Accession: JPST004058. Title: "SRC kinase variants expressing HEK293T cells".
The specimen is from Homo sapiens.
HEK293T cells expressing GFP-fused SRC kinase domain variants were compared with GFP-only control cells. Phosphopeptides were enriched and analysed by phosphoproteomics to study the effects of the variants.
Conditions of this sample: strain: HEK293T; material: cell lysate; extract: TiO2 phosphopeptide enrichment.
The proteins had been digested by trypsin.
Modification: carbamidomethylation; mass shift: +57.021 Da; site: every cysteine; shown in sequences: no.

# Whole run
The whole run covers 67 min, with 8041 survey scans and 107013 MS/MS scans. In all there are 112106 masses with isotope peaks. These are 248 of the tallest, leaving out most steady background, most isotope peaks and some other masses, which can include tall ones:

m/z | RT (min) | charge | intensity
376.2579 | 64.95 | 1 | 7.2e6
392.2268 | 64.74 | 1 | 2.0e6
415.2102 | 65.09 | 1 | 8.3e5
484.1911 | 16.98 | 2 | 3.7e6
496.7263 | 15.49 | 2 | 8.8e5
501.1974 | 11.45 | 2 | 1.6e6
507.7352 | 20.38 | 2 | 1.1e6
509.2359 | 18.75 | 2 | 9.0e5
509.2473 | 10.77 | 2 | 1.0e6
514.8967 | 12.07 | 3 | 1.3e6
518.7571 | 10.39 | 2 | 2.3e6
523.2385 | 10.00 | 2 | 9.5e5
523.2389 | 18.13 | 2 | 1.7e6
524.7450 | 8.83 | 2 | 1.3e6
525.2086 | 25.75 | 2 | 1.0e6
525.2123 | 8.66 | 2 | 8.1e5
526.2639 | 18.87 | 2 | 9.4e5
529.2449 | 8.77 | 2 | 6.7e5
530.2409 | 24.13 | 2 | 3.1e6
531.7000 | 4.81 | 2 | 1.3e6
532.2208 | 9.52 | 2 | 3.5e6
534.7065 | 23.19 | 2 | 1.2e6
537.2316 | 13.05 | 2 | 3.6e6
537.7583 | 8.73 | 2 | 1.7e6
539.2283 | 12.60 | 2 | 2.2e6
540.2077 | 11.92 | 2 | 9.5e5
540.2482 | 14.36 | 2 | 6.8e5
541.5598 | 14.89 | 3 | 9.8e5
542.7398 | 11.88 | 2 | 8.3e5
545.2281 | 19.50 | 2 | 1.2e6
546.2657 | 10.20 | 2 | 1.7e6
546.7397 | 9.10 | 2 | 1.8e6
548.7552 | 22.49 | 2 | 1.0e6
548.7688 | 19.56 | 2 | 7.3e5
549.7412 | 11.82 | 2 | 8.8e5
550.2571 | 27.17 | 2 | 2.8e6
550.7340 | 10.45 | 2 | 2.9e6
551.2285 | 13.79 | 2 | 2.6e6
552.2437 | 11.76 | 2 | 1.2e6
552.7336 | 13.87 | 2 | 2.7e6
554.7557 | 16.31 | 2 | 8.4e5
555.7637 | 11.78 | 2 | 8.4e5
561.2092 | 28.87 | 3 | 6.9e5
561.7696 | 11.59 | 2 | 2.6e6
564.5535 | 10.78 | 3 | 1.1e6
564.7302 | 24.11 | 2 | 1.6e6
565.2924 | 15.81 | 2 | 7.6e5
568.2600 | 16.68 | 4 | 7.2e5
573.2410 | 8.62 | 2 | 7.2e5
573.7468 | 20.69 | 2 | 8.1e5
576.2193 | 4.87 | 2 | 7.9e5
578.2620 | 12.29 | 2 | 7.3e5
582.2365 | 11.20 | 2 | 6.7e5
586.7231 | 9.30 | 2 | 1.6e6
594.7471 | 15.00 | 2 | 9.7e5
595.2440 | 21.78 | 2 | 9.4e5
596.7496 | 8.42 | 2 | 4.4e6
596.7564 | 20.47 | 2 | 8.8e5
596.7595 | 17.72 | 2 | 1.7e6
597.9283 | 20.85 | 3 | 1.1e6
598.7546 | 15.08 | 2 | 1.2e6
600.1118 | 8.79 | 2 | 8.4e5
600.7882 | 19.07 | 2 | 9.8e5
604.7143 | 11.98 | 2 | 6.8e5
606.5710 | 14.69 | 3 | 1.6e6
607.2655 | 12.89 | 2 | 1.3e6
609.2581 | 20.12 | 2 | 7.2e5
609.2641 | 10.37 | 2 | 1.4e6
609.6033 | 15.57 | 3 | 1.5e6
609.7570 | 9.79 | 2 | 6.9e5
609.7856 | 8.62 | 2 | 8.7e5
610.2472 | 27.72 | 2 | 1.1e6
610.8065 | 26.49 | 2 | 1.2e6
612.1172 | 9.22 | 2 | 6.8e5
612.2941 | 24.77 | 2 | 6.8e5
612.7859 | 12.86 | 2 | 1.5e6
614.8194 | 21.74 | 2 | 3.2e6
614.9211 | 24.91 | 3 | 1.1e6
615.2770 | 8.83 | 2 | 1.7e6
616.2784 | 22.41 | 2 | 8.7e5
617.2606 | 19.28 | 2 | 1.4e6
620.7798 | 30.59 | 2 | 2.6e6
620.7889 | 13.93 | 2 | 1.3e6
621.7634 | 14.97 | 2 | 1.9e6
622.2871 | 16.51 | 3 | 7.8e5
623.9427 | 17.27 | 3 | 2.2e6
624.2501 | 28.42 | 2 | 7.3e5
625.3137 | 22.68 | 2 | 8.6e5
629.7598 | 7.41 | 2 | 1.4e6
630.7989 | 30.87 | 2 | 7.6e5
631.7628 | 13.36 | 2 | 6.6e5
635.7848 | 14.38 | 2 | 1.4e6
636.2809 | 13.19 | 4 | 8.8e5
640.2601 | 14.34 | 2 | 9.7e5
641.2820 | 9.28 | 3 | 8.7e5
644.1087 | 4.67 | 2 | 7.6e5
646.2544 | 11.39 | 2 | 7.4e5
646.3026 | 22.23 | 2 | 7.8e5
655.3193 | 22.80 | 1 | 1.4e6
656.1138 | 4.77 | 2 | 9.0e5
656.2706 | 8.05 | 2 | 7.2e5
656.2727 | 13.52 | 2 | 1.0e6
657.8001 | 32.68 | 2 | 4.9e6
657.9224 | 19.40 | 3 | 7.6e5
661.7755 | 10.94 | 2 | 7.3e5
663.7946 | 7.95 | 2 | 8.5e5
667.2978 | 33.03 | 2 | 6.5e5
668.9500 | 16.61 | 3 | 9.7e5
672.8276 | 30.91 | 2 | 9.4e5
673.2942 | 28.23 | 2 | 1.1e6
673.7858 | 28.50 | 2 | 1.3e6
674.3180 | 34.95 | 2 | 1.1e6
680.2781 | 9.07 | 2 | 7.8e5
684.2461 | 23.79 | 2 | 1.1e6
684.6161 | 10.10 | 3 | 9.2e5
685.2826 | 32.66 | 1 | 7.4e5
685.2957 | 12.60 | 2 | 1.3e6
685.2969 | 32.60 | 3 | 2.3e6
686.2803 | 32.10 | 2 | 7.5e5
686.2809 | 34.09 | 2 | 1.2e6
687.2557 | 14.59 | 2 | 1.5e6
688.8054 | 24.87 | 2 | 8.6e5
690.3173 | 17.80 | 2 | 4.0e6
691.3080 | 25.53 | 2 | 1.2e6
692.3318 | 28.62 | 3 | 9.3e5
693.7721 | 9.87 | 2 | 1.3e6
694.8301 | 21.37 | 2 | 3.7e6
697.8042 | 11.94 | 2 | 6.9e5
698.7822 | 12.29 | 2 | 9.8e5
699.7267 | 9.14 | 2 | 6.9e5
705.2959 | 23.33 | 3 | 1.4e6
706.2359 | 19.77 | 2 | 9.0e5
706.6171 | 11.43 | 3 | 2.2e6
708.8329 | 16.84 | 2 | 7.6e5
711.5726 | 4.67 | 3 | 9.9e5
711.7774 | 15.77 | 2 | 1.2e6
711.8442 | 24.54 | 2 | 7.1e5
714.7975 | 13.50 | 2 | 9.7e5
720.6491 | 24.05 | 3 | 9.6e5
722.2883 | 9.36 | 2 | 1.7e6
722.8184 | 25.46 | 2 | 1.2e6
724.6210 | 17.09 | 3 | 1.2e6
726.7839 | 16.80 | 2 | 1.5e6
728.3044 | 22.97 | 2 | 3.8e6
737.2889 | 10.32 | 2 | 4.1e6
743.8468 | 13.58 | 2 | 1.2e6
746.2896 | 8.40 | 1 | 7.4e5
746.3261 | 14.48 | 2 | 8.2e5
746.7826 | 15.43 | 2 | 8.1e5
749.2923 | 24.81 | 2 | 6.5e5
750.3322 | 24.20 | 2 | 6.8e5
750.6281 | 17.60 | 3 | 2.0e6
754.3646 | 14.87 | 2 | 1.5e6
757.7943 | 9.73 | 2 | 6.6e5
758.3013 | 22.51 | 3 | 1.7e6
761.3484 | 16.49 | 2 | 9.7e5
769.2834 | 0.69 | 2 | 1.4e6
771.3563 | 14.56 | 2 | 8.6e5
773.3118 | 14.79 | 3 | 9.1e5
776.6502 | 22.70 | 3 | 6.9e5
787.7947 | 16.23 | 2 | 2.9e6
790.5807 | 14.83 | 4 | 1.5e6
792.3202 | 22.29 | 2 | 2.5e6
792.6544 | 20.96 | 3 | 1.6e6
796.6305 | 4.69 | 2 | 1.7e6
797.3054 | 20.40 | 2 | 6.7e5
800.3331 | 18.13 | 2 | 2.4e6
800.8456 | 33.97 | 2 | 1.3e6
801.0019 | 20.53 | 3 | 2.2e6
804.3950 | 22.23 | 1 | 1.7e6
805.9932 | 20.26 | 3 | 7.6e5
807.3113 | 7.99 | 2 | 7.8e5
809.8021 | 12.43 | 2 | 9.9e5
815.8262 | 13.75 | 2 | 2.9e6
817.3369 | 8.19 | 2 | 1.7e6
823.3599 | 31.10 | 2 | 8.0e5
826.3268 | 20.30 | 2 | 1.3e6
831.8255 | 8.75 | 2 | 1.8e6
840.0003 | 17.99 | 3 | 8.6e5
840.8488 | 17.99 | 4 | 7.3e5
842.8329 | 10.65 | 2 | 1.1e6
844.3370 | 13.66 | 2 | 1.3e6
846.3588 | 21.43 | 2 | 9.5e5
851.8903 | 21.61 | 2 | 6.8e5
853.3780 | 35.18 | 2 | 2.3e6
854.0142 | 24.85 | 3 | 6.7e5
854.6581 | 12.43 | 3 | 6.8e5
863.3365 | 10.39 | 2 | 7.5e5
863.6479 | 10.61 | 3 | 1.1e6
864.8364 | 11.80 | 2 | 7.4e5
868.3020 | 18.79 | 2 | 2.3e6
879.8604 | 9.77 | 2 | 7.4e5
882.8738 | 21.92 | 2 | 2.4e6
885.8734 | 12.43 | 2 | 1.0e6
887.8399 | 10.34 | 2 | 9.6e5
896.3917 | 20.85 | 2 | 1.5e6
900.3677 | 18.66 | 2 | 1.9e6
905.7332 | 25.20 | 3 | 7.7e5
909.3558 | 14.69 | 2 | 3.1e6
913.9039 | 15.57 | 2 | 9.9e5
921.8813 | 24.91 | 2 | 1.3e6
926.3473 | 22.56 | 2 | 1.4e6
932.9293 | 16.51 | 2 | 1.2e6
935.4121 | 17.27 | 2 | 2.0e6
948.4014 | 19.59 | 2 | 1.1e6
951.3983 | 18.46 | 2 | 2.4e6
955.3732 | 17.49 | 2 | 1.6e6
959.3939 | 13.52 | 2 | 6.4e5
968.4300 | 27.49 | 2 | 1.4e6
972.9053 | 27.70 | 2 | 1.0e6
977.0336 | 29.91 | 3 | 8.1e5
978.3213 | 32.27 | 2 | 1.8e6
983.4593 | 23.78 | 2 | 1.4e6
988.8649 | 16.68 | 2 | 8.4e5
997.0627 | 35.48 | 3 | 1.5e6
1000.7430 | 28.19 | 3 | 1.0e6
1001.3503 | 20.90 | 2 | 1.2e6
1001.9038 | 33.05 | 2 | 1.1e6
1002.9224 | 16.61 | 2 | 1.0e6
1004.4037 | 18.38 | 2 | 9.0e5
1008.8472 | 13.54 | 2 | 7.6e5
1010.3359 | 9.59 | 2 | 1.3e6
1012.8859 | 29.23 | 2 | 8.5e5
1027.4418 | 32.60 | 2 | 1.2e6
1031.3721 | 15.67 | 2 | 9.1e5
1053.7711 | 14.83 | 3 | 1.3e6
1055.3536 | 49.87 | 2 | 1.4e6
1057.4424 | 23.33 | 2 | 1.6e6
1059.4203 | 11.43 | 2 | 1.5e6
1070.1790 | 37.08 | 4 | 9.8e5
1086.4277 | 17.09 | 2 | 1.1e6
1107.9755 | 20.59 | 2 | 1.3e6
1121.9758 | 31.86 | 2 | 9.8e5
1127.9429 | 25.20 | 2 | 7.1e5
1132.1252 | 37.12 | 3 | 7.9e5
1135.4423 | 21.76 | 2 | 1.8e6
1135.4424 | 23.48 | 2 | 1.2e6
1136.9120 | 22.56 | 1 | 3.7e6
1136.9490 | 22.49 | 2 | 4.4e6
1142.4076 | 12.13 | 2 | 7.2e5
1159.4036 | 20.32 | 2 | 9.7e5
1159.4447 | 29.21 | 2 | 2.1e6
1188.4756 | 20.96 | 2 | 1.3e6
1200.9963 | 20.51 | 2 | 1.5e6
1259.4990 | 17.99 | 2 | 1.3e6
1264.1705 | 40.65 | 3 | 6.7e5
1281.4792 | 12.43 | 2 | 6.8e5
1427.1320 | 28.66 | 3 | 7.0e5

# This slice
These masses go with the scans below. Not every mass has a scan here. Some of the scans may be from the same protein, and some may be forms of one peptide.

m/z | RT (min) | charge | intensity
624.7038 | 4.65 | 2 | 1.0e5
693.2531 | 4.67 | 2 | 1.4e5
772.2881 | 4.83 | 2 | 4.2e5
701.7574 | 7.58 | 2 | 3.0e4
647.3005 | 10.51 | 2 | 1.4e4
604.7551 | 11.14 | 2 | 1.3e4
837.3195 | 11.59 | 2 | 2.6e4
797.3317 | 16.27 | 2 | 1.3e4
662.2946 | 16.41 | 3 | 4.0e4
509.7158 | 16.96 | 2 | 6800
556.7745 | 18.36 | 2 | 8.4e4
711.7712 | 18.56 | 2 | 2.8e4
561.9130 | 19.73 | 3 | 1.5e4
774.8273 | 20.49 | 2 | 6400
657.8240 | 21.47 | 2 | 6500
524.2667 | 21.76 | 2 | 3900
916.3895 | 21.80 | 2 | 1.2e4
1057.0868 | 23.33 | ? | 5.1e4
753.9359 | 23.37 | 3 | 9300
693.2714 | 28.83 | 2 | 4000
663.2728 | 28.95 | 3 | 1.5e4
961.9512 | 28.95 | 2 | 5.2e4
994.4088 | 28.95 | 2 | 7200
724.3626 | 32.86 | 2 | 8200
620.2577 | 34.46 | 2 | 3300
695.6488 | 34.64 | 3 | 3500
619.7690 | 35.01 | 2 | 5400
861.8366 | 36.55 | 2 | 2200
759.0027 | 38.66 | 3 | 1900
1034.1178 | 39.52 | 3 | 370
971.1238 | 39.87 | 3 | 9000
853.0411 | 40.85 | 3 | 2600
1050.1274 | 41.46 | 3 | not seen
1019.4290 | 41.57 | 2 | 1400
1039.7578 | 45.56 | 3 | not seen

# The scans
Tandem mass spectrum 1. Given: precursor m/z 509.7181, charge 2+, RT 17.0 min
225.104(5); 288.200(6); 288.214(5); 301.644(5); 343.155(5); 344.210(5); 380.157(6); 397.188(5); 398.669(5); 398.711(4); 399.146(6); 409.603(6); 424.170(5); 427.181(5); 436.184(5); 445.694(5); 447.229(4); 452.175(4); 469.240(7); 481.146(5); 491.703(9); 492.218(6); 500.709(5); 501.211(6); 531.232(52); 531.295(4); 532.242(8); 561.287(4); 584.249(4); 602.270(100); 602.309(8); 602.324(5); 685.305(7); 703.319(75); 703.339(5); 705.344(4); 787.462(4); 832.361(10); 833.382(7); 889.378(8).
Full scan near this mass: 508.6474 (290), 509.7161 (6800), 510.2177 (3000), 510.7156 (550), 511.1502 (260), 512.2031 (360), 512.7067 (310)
Proposed peptides:
1. EGETAY[+79.9663]IR, 99%
Protein: Serine/arginine-rich splicing factor 1 (SRSF1, Q07955)
Annotation: [(602.270, "y4+"), (703.319, "y5+"), (531.232, "y3+"), (832.361, "y6+"), (889.378, "y7+"), (685.305, "y5-H2O+"), (399.146, "b4-H2O+"), (501.211, "prec-H2O++ isotope"), (288.200, "y2+"), (500.709, "prec-H2O++"), (436.184, "y7-H2O++"), (343.155, "y5-H2O++")]

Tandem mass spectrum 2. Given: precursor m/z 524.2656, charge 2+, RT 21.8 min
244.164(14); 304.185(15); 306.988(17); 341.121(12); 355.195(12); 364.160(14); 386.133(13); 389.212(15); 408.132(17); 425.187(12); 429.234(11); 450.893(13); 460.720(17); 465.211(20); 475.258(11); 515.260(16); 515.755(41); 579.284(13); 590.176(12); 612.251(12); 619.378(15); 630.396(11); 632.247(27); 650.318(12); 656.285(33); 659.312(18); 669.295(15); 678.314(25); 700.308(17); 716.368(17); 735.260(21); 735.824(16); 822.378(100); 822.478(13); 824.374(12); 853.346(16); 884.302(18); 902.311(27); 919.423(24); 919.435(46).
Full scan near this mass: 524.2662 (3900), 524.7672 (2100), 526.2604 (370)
Proposed peptides:
1. KPYGVLY[+79.9663]K, 85%
2. none of these, 15%
Protein: Ribosome production factor 2 homolog (RPF2, Q9H7B2)
Annotation: [(822.378, "y6+"), (919.435, "y7+"), (515.755, "prec-NH3++"), (659.312, "y5+"), (515.260, "prec-H2O++"), (389.212, "b3+")]

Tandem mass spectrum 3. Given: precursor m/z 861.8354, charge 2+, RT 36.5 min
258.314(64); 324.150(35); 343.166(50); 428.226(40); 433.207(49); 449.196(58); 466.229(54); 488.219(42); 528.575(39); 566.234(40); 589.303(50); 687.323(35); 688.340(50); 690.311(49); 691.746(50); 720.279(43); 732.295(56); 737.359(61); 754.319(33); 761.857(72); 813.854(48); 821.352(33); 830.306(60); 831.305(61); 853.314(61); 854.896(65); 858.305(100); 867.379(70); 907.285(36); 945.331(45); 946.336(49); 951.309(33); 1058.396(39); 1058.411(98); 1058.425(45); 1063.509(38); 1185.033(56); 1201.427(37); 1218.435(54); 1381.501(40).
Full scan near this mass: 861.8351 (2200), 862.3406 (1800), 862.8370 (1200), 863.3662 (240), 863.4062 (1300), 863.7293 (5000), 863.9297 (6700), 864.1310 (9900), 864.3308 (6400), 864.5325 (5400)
Proposed peptides:
1. [+42.0106]-ETSSMLS[+79.9663]SLNDECK, 30%
2. [+42.0106]-ETSSMLSS[+79.9663]LNDECK, 20%
3. [+42.0106]-ETSS[+79.9663]MLSSLNDECK, 10%
4. none of these, 40%
Too few site-determining ions to place the modification firmly.
Protein: Protein FAM83B (FAM83B, Q5T0W9), if the peptide is right
Annotation (top candidate): [(858.305, "b7+"), (1058.411, "b9+"), (853.314, "prec-NH3++"), (946.336, "b8+ isotope"), (945.331, "b8+")]

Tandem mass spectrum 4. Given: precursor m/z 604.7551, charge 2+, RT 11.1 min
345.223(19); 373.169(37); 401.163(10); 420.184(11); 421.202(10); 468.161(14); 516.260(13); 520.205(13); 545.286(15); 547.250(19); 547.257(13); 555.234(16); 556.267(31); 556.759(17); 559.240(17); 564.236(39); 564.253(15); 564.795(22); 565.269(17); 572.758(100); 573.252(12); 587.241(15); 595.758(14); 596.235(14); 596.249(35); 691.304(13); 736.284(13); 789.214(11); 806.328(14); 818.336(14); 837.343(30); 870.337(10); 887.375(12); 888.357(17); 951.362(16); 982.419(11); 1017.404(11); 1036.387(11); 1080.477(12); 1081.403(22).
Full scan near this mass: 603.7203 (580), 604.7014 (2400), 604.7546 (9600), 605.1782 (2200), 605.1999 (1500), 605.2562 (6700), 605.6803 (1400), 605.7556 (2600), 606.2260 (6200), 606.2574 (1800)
Proposed peptides:
1. KEDM[+15.9949]T[+79.9663]YAVR, 95%
Protein: Serine/arginine-rich splicing factor 1 (SRSF1, Q07955)
Annotation: [(373.169, "b3+"), (837.343, "b7-H3PO4+"), (345.223, "y3+"), (951.362, "y7+"), (596.235, "prec-NH3++"), (468.161, "b7++"), (520.205, "b4+"), (982.419, "y8-H3PO4+")]

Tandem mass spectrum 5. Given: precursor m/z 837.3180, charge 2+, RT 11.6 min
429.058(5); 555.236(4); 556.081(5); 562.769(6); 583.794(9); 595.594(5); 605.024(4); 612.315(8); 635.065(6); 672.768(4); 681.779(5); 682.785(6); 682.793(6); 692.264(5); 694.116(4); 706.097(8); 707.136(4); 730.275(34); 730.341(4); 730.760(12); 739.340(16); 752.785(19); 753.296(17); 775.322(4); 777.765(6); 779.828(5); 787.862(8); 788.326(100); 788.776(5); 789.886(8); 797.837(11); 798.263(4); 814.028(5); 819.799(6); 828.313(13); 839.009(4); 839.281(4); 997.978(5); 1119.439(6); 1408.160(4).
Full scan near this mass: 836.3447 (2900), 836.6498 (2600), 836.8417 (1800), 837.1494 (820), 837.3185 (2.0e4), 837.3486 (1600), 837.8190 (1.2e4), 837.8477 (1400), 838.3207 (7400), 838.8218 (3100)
Proposed peptides:
1. VDGPRS[+79.9663]PSY[+79.9663]GRS[+79.9663]R, 15%
2. VDGPRSPS[+79.9663]Y[+79.9663]GRS[+79.9663]R, 10%
3. VDGPRS[+79.9663]PS[+79.9663]Y[+79.9663]GRSR, 10%
4. VDGPRS[+79.9663]PS[+79.9663]YGRS[+79.9663]R, 10%
5. none of these, 55%
Too few site-determining ions to place the modification firmly.
Protein: Serine/arginine-rich splicing factor 1 (SRSF1, Q07955), if the peptide is right
Annotation (top candidate): [(788.326, "prec-H3PO4++"), (730.275, "y11++"), (828.313, "prec-H2O++"), (692.264, "b6+"), (798.263, "y5+"), (555.236, "y4+")]

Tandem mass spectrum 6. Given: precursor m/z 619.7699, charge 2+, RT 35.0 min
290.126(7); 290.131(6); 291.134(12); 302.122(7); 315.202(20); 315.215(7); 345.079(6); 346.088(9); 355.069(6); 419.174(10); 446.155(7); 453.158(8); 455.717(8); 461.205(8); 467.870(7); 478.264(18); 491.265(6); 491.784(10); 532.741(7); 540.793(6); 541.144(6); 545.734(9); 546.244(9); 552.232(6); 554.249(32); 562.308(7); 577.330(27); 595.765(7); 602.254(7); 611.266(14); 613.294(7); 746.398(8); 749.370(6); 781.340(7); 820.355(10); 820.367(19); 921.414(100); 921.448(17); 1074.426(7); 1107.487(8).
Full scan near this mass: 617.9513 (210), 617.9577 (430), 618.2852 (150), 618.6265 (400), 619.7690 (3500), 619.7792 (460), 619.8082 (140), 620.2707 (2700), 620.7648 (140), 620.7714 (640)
Proposed peptides:
1. MWTY[+79.9663]VYPAK, 99%
Protein: Zinc finger protein 609 (ZNF609, O15014)
Annotation: [(921.414, "y7+"), (554.249, "y8++"), (577.330, "y5+"), (315.202, "y3+"), (820.367, "y6+"), (478.264, "y4+"), (419.174, "b3+"), (545.734, "y8-NH3++"), (461.205, "y7++"), (1107.487, "y8+"), (1074.426, "b8-H2O+"), (290.131, "a2+")]

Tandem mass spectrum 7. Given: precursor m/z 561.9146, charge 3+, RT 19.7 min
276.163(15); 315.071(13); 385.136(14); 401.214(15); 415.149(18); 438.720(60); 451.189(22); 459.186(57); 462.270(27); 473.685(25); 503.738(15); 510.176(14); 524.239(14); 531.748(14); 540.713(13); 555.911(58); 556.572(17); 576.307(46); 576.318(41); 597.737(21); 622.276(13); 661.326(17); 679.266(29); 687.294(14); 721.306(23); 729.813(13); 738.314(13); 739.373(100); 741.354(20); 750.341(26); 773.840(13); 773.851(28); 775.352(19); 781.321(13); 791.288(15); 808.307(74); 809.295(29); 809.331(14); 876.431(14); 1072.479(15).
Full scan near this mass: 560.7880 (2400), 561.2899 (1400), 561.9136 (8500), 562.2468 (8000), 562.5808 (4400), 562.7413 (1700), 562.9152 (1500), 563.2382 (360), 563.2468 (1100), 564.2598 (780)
Proposed peptides:
1. HAY[+79.9663]GLGEHYNSVTR, 99%
Protein: Deubiquitinase OTUD6B (OTUD6B, Q8N6M0)
Annotation: [(739.373, "y6+"), (808.307, "b7+"), (438.720, "y7++"), (555.911, "prec-H2O+++"), (576.307, "y5+"), (679.266, "b6+"), (462.270, "y4+"), (276.163, "y2+"), (531.748, "y9++"), (876.431, "y7+"), (773.840, "y13++"), (729.813, "y12-NH3++"), (738.314, "y12++")]

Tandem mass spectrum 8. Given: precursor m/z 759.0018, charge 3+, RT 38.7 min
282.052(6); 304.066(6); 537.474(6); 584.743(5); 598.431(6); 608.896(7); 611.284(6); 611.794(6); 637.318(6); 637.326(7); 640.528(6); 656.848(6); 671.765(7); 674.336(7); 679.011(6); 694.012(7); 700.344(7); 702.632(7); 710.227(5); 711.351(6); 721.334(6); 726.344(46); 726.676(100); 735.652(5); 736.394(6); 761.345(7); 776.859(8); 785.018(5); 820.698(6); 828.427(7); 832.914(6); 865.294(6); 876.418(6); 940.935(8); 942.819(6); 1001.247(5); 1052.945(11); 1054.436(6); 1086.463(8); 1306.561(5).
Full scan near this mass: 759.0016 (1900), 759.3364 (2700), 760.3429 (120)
Proposed peptides:
1. NS[+79.9663]LESISSIDRELS[+79.9663]PEGPGK, 50%
2. none of these, 50%
Protein: Protein scribble homolog (SCRIB, Q14160), if the peptide is right
Annotation: [(726.676, "prec-H3PO4+++ isotope"), (726.344, "prec-H3PO4+++"), (940.935, "y17++"), (832.914, "y15++"), (876.418, "y16++"), (282.052, "b2+")]

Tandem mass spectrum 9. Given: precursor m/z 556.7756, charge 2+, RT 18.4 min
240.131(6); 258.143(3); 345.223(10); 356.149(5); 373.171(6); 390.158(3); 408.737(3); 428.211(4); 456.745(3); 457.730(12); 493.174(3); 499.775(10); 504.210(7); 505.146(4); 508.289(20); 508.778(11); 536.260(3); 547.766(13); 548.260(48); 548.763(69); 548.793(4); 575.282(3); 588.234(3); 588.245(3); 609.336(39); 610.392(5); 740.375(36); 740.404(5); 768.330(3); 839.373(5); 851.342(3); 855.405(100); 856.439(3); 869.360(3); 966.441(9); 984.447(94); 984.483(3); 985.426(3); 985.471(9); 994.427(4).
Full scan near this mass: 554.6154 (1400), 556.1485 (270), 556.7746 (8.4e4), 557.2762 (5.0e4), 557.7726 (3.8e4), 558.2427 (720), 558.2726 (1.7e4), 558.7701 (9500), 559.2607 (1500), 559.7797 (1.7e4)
Compared with scan 4, the neutral mass is about 95.96 Da lighter. Shared peaks include scan 4's b3+ and y3+. Moved by the same mass: scan 4's y7+ to 855.405.
Proposed peptides:
1. KEDMTYAVR, 99%
Protein: Serine/arginine-rich splicing factor 1 (SRSF1, Q07955)
Annotation: [(855.405, "y7+"), (984.447, "y8+"), (548.260, "prec-NH3++"), (609.336, "y5+"), (740.375, "y6+"), (508.289, "y4+"), (547.766, "prec-H2O++"), (345.223, "y3+"), (966.441, "y8-H2O+"), (504.210, "b4+"), (373.171, "b3+"), (240.131, "b2-H2O+"), (356.149, "b3-NH3+"), (839.373, "b7+"), (428.211, "y7++"), (588.234, "b5-NH3+"), (768.330, "b6+"), (258.143, "b2+")]

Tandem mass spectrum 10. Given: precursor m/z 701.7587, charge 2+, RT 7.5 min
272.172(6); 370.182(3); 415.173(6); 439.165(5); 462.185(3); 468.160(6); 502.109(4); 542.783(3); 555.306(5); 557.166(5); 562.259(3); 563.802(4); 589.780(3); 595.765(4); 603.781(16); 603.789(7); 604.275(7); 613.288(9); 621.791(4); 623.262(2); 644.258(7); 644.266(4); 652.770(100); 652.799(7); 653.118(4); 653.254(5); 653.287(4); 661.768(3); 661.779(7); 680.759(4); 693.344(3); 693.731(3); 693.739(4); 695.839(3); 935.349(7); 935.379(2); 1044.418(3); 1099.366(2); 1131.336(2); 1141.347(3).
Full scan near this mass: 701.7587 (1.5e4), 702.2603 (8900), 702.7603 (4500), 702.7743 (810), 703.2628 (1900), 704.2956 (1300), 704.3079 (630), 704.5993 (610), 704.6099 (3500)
Proposed peptides: no reliable match

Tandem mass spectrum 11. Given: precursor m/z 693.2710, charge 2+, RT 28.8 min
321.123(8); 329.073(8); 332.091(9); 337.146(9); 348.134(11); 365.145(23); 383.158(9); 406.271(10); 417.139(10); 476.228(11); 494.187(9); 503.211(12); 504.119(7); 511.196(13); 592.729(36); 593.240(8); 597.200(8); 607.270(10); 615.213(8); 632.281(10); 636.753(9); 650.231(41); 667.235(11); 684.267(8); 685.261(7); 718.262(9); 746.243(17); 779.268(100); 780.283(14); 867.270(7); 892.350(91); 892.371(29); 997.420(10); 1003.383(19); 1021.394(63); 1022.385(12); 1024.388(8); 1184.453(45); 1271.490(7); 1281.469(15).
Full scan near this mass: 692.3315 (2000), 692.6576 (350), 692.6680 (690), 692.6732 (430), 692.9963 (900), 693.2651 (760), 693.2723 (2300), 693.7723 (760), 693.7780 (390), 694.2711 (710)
Proposed peptides:
1. NSYEIEY[+79.9663]MEK, 99%
Protein: Transforming acidic coiled-coil-containing protein 2 (TACC2, O95359)
Annotation: [(779.268, "y5+"), (892.350, "y6+"), (1021.394, "y7+"), (1184.453, "y8+"), (650.231, "y4+"), (592.729, "y8++"), (365.145, "b3+"), (1003.383, "y7-H2O+"), (511.196, "y7++"), (607.270, "b5+"), (337.146, "a3+"), (494.187, "b4+"), (684.267, "prec-H2O++"), (1271.490, "y9+"), (504.119, "internal EY[+79.9663]M")]

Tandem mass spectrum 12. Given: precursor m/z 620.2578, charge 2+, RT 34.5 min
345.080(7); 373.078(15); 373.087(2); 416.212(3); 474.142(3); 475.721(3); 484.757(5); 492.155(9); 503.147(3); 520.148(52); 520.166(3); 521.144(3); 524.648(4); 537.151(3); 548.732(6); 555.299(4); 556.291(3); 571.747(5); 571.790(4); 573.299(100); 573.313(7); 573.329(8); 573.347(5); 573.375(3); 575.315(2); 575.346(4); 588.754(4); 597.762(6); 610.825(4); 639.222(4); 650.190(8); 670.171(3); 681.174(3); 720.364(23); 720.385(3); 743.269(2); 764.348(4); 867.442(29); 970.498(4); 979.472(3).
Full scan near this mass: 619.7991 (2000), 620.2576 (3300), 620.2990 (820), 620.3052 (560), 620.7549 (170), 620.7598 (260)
Proposed peptides:
1. Y[+79.9663]EFFPEATR, 90%
Protein: F-box only protein 38 (FBXO38, Q6PIJ6)
Annotation: [(573.299, "y5+"), (520.148, "b3+"), (867.442, "y7+"), (720.364, "y6+"), (373.078, "b2+"), (492.155, "a3+"), (345.080, "a2+"), (555.299, "y5-H2O+")]

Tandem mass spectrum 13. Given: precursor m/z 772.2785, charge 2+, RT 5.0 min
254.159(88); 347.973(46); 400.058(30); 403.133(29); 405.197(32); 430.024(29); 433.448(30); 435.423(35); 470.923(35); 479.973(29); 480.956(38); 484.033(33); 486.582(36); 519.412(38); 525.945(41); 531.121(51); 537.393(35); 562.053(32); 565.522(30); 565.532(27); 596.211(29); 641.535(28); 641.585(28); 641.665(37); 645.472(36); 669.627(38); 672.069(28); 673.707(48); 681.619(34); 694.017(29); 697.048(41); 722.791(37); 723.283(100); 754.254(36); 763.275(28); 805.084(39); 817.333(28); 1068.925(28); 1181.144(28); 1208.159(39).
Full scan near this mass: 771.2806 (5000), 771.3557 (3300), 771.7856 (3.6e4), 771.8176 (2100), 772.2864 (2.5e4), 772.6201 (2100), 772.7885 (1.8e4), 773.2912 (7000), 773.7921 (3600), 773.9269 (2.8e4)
Proposed peptides: none found

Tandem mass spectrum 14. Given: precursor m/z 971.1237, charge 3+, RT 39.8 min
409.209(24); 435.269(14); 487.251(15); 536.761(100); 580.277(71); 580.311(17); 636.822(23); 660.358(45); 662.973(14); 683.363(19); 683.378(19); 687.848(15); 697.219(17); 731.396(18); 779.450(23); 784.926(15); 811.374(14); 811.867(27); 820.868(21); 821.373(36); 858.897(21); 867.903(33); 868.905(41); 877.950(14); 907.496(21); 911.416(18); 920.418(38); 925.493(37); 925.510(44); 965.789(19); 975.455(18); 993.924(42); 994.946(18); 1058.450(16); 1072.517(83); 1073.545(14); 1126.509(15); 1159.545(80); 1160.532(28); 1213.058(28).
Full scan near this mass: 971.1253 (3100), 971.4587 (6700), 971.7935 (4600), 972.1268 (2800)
Proposed peptides:
1. SLGTGAPVIESPY[+79.9663]GETISPEDAPESISK, 80%
2. SLGTGAPVIES[+79.9663]PYGETISPEDAPESISK, 10%
3. none of these, 10%
Too few site-determining ions to place the modification firmly.
Protein: Cleavage stimulation factor subunit 2 (CSTF2, P33240)
Annotation (top candidate): [(536.761, "y10++"), (1072.517, "y10+"), (1159.545, "y11+"), (580.277, "y11++"), (660.358, "y6+"), (993.924, "y18++"), (925.493, "b10+"), (1213.058, "y22++"), (636.822, "y12++"), (907.496, "b10-H2O+"), (683.378, "b8+"), (731.396, "y7+"), (975.455, "y9+"), (1058.450, "y19++"), (487.251, "b6+")]

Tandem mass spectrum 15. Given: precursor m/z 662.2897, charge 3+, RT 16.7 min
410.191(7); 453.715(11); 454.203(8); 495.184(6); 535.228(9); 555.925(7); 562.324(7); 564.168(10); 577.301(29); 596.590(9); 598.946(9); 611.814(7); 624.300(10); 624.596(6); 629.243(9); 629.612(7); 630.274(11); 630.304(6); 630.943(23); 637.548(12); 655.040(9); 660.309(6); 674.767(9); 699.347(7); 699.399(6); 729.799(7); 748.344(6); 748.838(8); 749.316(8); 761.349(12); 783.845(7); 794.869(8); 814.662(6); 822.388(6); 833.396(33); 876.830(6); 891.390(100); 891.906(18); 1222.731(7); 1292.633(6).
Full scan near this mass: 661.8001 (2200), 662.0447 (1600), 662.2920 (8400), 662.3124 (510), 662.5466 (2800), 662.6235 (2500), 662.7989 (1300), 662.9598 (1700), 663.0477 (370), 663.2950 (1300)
Proposed peptides:
1. TVNSGGSSEPS[+79.9663]PTEVDVSR, 30%
2. TVNSGGSSEPSPTEVDVS[+79.9663]R, 20%
3. none of these, 50%
Too few site-determining ions to place the modification firmly.
Protein: F-box only protein 38 (FBXO38, Q6PIJ6), if the peptide is right
Annotation (top candidate): [(535.228, "y9++")]

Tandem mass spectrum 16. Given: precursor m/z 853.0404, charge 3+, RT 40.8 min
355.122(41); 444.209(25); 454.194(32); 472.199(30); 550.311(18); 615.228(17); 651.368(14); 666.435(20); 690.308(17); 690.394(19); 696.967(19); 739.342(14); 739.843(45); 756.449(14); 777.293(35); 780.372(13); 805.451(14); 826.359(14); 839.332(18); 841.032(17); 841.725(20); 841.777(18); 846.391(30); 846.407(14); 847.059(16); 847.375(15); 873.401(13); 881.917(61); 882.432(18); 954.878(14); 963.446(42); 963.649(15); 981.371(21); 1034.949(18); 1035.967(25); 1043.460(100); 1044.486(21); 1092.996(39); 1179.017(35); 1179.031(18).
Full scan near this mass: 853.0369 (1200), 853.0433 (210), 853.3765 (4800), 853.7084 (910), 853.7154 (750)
Proposed peptides:
1. EAGDVCYADVY[+79.9663]RDGTGVVEFVR, 90%
Protein: Serine/arginine-rich splicing factor 1 (SRSF1, Q07955)
Annotation: [(1043.460, "y17++"), (881.917, "y15++"), (963.446, "y16++"), (355.122, "b4-H2O+"), (1092.996, "y18++"), (777.293, "b7-H2O+"), (1179.017, "y20++"), (454.194, "b5-H2O+"), (846.391, "y14++"), (472.199, "b5+"), (444.209, "a5+"), (981.371, "b9+"), (1034.949, "y17-NH3++"), (847.375, "prec-NH3+++"), (739.342, "y12++"), (805.451, "y7+"), (954.878, "b17++"), (873.401, "y15-NH3++"), (780.372, "y13-NH3++")]

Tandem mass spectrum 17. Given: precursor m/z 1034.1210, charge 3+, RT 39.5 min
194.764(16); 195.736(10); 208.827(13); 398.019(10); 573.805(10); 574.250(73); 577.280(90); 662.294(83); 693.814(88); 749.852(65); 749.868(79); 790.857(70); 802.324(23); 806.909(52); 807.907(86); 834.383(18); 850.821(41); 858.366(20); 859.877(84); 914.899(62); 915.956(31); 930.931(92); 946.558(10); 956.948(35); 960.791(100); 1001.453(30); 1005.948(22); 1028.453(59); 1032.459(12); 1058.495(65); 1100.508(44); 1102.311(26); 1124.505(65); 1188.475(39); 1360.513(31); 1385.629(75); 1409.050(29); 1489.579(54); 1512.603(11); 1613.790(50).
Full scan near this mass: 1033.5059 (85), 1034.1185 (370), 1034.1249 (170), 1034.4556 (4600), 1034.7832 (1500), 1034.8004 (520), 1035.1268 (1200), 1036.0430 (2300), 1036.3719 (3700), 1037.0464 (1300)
Proposed peptides:
1. SQALGNQNSENEILLEGDDDTLS[+79.9663]SVDEK, 35%
2. SQALGNQNSENEILLEGDDDT[+79.9663]LSSVDEK, 20%
3. none of these, 45%
Too few site-determining ions to place the modification firmly.
Protein: Lipopolysaccharide-responsive and beige-like anchor protein (LRBA, P50851), if the peptide is right
Annotation (top candidate): [(577.280, "y5+"), (1385.629, "b13+"), (914.899, "y16++"), (1028.453, "prec-NH3+++"), (1489.579, "y13+"), (1188.475, "y10+"), (1360.513, "y12+"), (1001.453, "prec-H3PO4+++"), (858.366, "y15++")]

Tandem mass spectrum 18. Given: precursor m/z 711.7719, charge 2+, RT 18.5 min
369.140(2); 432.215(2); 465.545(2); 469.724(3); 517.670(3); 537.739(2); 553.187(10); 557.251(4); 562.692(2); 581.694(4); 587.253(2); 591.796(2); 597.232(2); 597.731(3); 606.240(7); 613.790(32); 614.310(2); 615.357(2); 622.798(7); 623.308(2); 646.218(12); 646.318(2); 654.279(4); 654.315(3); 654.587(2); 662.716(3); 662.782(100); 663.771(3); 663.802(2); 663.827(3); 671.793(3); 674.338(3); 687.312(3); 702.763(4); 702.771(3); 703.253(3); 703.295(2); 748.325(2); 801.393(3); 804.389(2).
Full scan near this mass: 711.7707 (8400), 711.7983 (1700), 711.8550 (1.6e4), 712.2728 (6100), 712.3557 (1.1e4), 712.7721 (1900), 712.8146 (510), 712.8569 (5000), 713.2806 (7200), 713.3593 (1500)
Proposed peptides:
1. RS[+79.9663]S[+79.9663]EEREAGEI, 99%
Protein: Putative RNA-binding protein Luc7-like 2 (LUC7L2, Q9Y383)
Annotation: [(662.782, "prec-H3PO4++"), (646.218, "b10++"), (553.187, "b8++"), (581.694, "b9++"), (702.763, "prec-H2O++"), (674.338, "y6+"), (517.670, "b7++"), (703.253, "prec-NH3++"), (597.731, "b10-H3PO4++ isotope"), (597.232, "b10-H3PO4++")]

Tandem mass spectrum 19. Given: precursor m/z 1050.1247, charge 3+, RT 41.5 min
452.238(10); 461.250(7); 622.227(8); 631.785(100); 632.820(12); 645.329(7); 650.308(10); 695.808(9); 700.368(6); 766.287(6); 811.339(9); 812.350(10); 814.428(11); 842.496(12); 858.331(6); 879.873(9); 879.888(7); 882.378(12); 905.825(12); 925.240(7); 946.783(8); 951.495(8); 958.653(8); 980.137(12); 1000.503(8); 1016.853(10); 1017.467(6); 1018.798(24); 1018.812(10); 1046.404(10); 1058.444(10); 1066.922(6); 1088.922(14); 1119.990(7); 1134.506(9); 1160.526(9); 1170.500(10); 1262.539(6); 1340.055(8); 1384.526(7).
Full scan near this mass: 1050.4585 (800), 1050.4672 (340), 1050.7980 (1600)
Proposed peptides:
1. LALDGETLGEEEQEDEQPPWASPS[+79.9663]PTSR, 30%
2. LALDGETLGEEEQEDEQPPWAS[+79.9663]PSPTSR, 25%
3. LALDGETLGEEEQEDEQPPWASPSPTS[+79.9663]R, 5%
4. none of these, 40%
Too few site-determining ions to place the modification firmly.
Protein: Protein scribble homolog (SCRIB, Q14160), if the peptide is right
Annotation (top candidate): [(631.785, "y11++"), (882.378, "y8+"), (695.808, "y12++"), (811.339, "y7+"), (1340.055, "y23++"), (1017.467, "prec-H3PO4+++"), (1262.539, "y11+"), (1066.922, "y18-NH3++")]

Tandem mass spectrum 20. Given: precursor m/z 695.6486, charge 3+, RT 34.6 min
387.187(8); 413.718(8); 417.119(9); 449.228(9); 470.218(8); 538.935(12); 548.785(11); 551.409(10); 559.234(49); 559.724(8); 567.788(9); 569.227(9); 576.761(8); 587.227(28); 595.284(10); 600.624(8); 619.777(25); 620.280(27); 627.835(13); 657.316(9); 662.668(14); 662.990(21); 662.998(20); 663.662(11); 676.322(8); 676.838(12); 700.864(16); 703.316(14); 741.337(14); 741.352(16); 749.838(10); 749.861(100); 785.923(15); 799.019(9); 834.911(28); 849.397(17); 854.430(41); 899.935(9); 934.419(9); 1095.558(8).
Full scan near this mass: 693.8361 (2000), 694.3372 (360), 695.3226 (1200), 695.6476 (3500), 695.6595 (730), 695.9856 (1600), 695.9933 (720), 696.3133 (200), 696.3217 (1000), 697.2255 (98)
Proposed peptides:
1. GDDEGIFISRVS[+79.9663]EEGPAAR, 75%
2. GDDEGIFIS[+79.9663]RVSEEGPAAR, 10%
Too few site-determining ions to place the modification firmly.
Protein: Protein scribble homolog (SCRIB, Q14160)
Annotation (top candidate): [(749.861, "y13++"), (559.234, "a6+"), (587.227, "b6+"), (834.911, "y15++"), (620.280, "y11++ isotope"), (619.777, "y11++"), (662.990, "prec-H3PO4+++"), (700.864, "y13-H3PO4++"), (785.923, "y15-H3PO4++"), (741.337, "y13-NH3++"), (417.119, "b4+"), (449.228, "y9-H3PO4++"), (569.227, "b6-H2O+"), (934.419, "b9+"), (676.322, "y12++")]

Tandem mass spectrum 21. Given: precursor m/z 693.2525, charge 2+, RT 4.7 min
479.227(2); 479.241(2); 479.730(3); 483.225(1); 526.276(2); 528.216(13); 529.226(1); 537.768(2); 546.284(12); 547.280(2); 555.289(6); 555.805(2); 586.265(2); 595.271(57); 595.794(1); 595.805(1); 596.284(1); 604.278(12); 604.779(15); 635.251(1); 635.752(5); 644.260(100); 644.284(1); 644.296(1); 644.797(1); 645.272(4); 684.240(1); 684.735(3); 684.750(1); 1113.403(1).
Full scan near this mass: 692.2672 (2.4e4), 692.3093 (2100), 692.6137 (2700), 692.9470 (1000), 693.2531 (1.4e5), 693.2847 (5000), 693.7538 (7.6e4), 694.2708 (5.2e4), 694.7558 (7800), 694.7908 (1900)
Proposed peptides:
1. YS[+79.9663]PRHS[+79.9663]RS[+79.9663]R, 50%
2. Y[+79.9663]S[+79.9663]PRHSRS[+79.9663]R, 5%
3. none of these, 45%
Too few site-determining ions to place the modification firmly.
Protein: Serine/arginine-rich splicing factor 1 (SRSF1, Q07955), if the peptide is right
Annotation (top candidate): [(644.260, "prec-H3PO4++"), (528.216, "y7++"), (479.730, "y7-H3PO4++ isotope"), (684.735, "prec-NH3++"), (479.227, "y7-H3PO4++"), (684.240, "prec-H2O++"), (1113.403, "b8-H3PO4+")]

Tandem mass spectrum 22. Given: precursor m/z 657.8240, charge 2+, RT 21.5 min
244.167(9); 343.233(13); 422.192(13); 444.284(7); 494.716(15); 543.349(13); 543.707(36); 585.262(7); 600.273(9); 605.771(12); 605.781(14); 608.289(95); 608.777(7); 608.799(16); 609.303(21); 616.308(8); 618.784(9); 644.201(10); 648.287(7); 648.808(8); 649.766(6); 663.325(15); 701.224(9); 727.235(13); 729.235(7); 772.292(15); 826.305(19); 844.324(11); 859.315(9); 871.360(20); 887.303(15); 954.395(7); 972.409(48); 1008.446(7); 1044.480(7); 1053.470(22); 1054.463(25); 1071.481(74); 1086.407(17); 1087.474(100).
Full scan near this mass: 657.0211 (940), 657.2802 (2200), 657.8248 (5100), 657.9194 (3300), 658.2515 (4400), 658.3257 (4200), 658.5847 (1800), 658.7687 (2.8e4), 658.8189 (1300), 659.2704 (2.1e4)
Proposed peptides:
1. VKGEY[+79.9663]DVTVPK, 99%
Protein: Neuroblast differentiation-associated protein AHNAK (AHNAK, Q09666)
Annotation: [(1087.474, "y9+"), (608.289, "y10++"), (1071.481, "b9+"), (972.409, "b8+"), (1054.463, "b9-NH3+"), (1053.470, "b9-H2O+"), (871.360, "b7+"), (772.292, "b6+"), (543.349, "y5+"), (343.233, "y3+"), (244.167, "y2+"), (648.808, "prec-H2O++"), (954.395, "b8-H2O+"), (444.284, "y4+")]

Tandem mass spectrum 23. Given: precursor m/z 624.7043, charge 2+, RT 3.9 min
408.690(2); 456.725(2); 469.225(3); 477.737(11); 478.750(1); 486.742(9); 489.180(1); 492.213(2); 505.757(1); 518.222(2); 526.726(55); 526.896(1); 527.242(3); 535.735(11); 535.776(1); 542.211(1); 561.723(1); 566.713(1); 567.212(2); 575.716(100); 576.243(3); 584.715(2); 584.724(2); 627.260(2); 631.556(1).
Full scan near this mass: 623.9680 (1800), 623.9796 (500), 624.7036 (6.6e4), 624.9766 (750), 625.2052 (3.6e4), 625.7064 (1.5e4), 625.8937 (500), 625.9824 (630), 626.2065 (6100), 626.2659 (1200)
Proposed peptides:
1. S[+79.9663]RS[+79.9663]MS[+79.9663]RER, 65%
2. none of these, 35%
Protein: Putative RNA-binding protein Luc7-like 2 (LUC7L2, Q9Y383), if the peptide is right
Annotation: [(575.716, "prec-H3PO4++"), (492.213, "y7-H3PO4++"), (627.260, "y4+")]

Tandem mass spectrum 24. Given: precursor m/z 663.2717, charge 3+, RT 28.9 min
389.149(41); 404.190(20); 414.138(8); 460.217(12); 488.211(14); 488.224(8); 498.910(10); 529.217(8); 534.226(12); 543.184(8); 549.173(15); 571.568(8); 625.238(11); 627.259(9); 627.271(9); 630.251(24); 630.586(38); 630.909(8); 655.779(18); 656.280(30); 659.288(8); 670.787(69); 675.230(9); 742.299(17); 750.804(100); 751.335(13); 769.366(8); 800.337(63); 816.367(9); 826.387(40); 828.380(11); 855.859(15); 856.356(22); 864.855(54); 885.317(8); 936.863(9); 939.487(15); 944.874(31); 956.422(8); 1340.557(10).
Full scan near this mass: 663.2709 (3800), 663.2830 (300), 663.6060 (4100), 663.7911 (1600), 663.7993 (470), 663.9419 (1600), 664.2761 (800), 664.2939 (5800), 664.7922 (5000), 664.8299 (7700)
Proposed peptides:
1. VCEVCSAY[+79.9663]LGLHDNDR, 99%
Protein: Putative RNA-binding protein Luc7-like 2 (LUC7L2, Q9Y383) (or a close relative)
Annotation: [(750.804, "y12++"), (670.787, "y11++"), (800.337, "y13++"), (864.855, "y14++"), (389.149, "b3+"), (826.387, "y7+"), (630.586, "y15+++ isotope"), (944.874, "y15++"), (656.280, "y5+"), (630.251, "y15+++"), (856.356, "y14-NH3++"), (404.190, "y3+"), (742.299, "y12-NH3++"), (855.859, "y14-H2O++"), (488.211, "b4+"), (1340.557, "y11+"), (627.271, "y10++"), (769.366, "y6+")]

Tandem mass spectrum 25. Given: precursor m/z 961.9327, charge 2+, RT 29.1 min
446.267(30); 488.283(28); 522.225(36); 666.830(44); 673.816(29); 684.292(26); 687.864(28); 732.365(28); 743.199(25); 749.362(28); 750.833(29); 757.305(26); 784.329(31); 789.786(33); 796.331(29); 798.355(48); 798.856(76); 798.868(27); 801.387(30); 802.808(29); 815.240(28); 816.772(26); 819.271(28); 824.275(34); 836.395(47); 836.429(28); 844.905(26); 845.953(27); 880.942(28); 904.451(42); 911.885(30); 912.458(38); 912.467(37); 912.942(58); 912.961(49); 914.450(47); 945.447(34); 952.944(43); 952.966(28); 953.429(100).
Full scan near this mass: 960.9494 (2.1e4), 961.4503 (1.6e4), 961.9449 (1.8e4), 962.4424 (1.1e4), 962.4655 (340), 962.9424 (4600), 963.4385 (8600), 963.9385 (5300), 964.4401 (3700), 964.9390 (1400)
Proposed peptides:
1. QAGAPGGSSGSGGS[+79.9663]PELSALR, 50%
2. EEQKSNTAGSQSQVETEA, 5%
3. QAGAPGGSSGS[+79.9663]GGSPELSALR, 5%
4. none of these, 40%
Protein: Angiomotin-like protein 2 (AMOTL2, Q9Y2J4), if the peptide is right
Annotation (top candidate): [(953.429, "prec-NH3++"), (798.856, "y17++ isotope"), (912.942, "prec-H3PO4++"), (798.355, "y17++"), (952.944, "prec-H2O++"), (522.225, "b7-NH3+"), (446.267, "y4+"), (749.362, "y17-H3PO4++"), (684.292, "y14-NH3++")]

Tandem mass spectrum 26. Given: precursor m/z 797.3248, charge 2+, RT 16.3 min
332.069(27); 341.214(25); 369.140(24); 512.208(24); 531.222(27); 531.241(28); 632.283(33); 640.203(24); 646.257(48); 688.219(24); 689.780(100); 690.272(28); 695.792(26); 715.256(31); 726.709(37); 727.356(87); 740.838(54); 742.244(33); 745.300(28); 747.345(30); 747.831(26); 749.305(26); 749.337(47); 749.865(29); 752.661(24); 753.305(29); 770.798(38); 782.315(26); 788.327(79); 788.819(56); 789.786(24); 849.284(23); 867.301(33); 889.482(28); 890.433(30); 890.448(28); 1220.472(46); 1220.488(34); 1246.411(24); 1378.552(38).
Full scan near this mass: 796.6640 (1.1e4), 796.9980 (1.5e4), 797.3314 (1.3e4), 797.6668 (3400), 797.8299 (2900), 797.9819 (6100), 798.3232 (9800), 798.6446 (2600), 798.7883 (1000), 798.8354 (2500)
Proposed peptides:
1. SQSASY[+79.9663]YPVCHSK, 70%
2. SQSASYY[+79.9663]PVCHSK, 25%
Too few site-determining ions to place the modification firmly.
Protein: Protein TANC2 (TANC2, Q9HCD6)
Annotation (top candidate): [(689.780, "y11++"), (727.356, "y6+"), (788.327, "prec-H2O++"), (788.819, "prec-NH3++"), (646.257, "y10++"), (1378.552, "y11+"), (1220.488, "y9+"), (867.301, "b7+"), (715.256, "b12-H2O++"), (890.433, "y7+"), (531.241, "y4+"), (745.300, "y12-NH3++"), (849.284, "b7-H2O+")]

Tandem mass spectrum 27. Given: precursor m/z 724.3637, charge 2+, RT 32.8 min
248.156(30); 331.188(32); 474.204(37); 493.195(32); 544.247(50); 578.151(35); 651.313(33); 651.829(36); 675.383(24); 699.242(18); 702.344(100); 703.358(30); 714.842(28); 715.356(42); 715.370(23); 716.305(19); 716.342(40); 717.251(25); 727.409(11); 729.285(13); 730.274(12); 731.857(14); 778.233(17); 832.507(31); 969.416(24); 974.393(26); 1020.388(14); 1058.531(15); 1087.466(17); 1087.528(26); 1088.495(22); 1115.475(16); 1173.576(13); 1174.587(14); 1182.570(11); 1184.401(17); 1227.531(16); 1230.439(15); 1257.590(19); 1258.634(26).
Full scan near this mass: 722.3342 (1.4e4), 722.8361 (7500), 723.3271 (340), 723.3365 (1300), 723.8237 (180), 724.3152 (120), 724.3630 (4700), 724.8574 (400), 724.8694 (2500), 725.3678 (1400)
Proposed peptides:
1. TRY[+79.9663]DTSLGLLTK, 95%
Protein: Transcription factor E2F2 (E2F2, Q14209) (or a close relative)
Annotation: [(544.247, "b9++"), (715.356, "prec-H2O++"), (651.313, "b11++"), (832.507, "y8+"), (248.156, "y2+"), (974.393, "b8+"), (717.251, "b5+"), (675.383, "prec-H3PO4++"), (699.242, "b5-H2O+"), (1087.466, "b9+"), (1182.570, "b10-H2O+")]

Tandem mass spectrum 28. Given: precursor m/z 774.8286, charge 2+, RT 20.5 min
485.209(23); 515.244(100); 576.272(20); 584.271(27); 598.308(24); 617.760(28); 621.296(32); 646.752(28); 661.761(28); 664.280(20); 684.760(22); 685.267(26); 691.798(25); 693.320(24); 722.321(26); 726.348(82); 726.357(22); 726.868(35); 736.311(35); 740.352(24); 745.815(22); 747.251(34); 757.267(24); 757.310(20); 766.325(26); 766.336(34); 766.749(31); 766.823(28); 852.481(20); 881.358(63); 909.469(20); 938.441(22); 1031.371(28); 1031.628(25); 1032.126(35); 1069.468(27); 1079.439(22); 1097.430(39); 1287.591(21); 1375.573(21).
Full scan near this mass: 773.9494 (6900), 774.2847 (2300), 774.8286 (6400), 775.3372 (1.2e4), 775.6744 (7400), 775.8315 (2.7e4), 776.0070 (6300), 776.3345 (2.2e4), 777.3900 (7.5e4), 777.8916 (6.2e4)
Proposed peptides:
1. NISHDTFGTTY[+79.9663]GR, 85%
2. none of these, 15%
Protein: Ribosome production factor 2 homolog (RPF2, Q9H7B2)
Annotation: [(881.358, "y7+"), (1097.430, "y9+"), (617.760, "y10++"), (766.823, "prec-NH3++ isotope"), (766.325, "prec-NH3++"), (1079.439, "y9-H2O+")]

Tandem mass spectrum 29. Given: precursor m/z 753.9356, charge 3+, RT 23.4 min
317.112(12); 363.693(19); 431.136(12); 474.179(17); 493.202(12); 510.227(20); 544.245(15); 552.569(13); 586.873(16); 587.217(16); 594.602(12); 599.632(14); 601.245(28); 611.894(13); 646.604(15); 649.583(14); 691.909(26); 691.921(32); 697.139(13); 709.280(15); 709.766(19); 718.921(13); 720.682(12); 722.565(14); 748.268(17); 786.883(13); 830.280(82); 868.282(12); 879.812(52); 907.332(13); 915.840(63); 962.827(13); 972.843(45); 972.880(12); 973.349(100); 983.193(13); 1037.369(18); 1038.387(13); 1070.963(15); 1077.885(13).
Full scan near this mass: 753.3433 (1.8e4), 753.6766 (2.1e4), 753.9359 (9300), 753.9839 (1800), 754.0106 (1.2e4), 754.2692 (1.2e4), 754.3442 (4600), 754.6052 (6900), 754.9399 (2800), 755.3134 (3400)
Proposed peptides:
1. DAEDAVYGRDGY[+79.9663]DY[+79.9663]DGYR, 60%
2. DAEDAVY[+79.9663]GRDGYDY[+79.9663]DGYR, 25%
3. none of these, 15%
Too few site-determining ions to place the modification firmly.
Protein: Serine/arginine-rich splicing factor 1 (SRSF1, Q07955)
Annotation (top candidate): [(973.349, "y15++ isotope"), (830.280, "y12++"), (879.812, "y13++"), (972.843, "y15++"), (601.245, "b6+"), (691.909, "y16+++"), (510.227, "y4+"), (1037.369, "y16++"), (748.268, "prec-NH3+++"), (493.202, "y4-NH3+"), (431.136, "b4+"), (868.282, "y6+")]

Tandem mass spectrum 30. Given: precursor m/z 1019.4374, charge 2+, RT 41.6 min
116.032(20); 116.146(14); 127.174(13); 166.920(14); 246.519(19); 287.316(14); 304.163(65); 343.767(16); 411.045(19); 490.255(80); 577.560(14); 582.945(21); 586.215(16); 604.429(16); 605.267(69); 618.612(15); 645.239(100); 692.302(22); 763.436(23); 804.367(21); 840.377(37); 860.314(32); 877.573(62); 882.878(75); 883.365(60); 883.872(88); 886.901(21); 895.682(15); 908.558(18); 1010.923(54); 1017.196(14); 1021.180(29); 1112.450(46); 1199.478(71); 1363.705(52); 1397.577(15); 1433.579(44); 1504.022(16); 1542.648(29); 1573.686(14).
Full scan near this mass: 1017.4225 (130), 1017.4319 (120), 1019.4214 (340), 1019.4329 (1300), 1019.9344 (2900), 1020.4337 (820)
Proposed peptides:
1. WSPAYSFSSDSPLDSS[+79.9663]PK, 55%
2. WSPAYSFSSDSPLDS[+79.9663]SPK, 20%
3. WSPAYSFSSDS[+79.9663]PLDSSPK, 10%
4. none of these, 15%
Too few site-determining ions to place the modification firmly.
Protein: Diacylglycerol lipase-beta (DAGLB, Q8NCG7)
Annotation (top candidate): [(882.878, "y16++"), (1199.478, "y11+"), (605.267, "b5+"), (1112.450, "y10+"), (1433.579, "y13+"), (692.302, "b6+")]

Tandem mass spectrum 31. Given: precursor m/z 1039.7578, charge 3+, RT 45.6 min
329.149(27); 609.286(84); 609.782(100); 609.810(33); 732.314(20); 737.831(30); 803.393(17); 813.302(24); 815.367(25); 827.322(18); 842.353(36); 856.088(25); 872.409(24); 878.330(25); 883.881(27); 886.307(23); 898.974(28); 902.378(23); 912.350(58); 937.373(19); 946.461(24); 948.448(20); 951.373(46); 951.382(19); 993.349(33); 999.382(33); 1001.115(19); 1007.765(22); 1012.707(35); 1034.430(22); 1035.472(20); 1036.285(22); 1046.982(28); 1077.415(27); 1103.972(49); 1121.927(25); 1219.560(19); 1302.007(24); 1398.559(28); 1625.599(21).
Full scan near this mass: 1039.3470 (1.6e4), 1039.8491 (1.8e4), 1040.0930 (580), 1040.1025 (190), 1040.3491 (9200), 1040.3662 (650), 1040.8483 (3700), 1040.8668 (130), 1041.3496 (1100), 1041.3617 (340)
Proposed peptides:
1. AIGSGES[+79.9663]ETPPST[+79.9663]PTAQEPSSSGGFEFFR, 10%
2. AIGS[+79.9663]GESETPPST[+79.9663]PTAQEPSSSGGFEFFR, 10%
3. AIGSGES[+79.9663]ETPPS[+79.9663]TPTAQEPSSSGGFEFFR, 10%
4. AIGSGESET[+79.9663]PPST[+79.9663]PTAQEPSSSGGFEFFR, 5%
5. none of these, 65%
Too few site-determining ions to place the modification firmly.
Protein: Guanine nucleotide exchange factor subunit RIC1 (RIC1, Q4ADV7), if the peptide is right
Annotation (top candidate): [(609.782, "y11++ isotope"), (609.286, "y11++"), (912.350, "b9+"), (737.831, "y13++"), (329.149, "internal AQE"), (815.367, "y15-NH3++"), (1302.007, "y23++"), (872.409, "y16++"), (1625.599, "b16-H2O+")]

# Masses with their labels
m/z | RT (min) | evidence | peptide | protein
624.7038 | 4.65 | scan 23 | S[+79.9663]RS[+79.9663]MS[+79.9663]RER (uncertain) | LUC7L2, if the peptide is right
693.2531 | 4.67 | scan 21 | YS[+79.9663]PRHS[+79.9663]RS[+79.9663]R (only a guess) | SRSF1, if the peptide is right
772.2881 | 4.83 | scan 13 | not assigned | -
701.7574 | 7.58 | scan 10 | not assigned | -
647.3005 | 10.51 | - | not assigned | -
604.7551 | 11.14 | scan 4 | KEDM[+15.9949]T[+79.9663]YAVR | SRSF1
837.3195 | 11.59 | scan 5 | VDGPRS[+79.9663]PSY[+79.9663]GRS[+79.9663]R (only a guess) | SRSF1, if the peptide is right
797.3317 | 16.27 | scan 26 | SQSASY[+79.9663]YPVCHSK (site uncertain) | TANC2
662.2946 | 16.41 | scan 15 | TVNSGGSSEPS[+79.9663]PTEVDVSR (only a guess) | FBXO38, if the peptide is right
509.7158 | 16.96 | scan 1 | EGETAY[+79.9663]IR | SRSF1
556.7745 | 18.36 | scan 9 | KEDMTYAVR | SRSF1
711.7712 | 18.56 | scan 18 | RS[+79.9663]S[+79.9663]EEREAGEI | LUC7L2
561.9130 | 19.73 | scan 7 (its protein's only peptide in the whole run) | HAY[+79.9663]GLGEHYNSVTR | OTUD6B (rests on one peptide)
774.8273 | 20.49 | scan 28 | NISHDTFGTTY[+79.9663]GR | RPF2
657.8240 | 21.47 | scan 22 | VKGEY[+79.9663]DVTVPK | AHNAK
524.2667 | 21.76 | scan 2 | KPYGVLY[+79.9663]K | RPF2
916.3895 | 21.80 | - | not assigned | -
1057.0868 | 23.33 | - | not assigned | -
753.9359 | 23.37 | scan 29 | DAEDAVYGRDGY[+79.9663]DY[+79.9663]DGYR (site uncertain) | SRSF1
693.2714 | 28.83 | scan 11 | NSYEIEY[+79.9663]MEK | TACC2
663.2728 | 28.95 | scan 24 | VCEVCSAY[+79.9663]LGLHDNDR | LUC7L2 (or a close relative)
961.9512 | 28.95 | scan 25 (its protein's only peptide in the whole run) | QAGAPGGSSGSGGS[+79.9663]PELSALR (only a guess) | AMOTL2, if the peptide is right (rests on one peptide)
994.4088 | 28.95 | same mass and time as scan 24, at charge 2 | VCEVCSAY[+79.9663]LGLHDNDR | LUC7L2 (or a close relative)
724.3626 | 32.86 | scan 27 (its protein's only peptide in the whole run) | TRY[+79.9663]DTSLGLLTK | E2F2 (or a close relative) (rests on one peptide)
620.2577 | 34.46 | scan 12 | Y[+79.9663]EFFPEATR | FBXO38
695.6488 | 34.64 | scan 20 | GDDEGIFISRVS[+79.9663]EEGPAAR (site uncertain) | SCRIB
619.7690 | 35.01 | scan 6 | MWTY[+79.9663]VYPAK | ZNF609
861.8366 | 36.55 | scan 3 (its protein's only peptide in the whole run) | [+42.0106]-ETSSMLS[+79.9663]SLNDECK (only a guess) | FAM83B, if the peptide is right (rests on one peptide)
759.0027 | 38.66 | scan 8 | NS[+79.9663]LESISSIDRELS[+79.9663]PEGPGK (uncertain) | SCRIB, if the peptide is right
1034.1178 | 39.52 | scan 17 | SQALGNQNSENEILLEGDDDTLS[+79.9663]SVDEK (only a guess) | LRBA, if the peptide is right
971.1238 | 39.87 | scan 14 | SLGTGAPVIESPY[+79.9663]GETISPEDAPESISK (site uncertain) | CSTF2
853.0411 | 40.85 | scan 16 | EAGDVCYADVY[+79.9663]RDGTGVVEFVR | SRSF1
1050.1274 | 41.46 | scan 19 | LALDGETLGEEEQEDEQPPWASPS[+79.9663]PTSR (only a guess) | SCRIB, if the peptide is right
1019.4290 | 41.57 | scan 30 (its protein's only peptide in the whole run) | WSPAYSFSSDSPLDSS[+79.9663]PK (site uncertain) | DAGLB (rests on one peptide)
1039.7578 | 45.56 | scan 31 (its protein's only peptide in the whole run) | AIGSGES[+79.9663]ETPPST[+79.9663]PTAQEPSSSGGFEFFR (only a guess) | RIC1, if the peptide is right (rests on one peptide)

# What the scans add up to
- Scans 1, 4, 9, 16 and 29: 4 peptides of Serine/arginine-rich splicing factor 1 (SRSF1, Q07955). These scans cover residues 66-83, 143-173 and 184-191 of its 248 residues. Scans 5 and 21 may belong here too.
- Scans 2 and 28: 2 peptides of Ribosome production factor 2 homolog (RPF2, Q9H7B2). These scans cover residues 57-64 and 253-265 of its 306 residues.
- Scans 18 and 24: 2 peptides of Putative RNA-binding protein Luc7-like 2 (LUC7L2, Q9Y383). These scans cover residues 189-204 and 382-392 of its 392 residues. 1 of the peptides could also come from a close relative. Scan 23 may belong here too.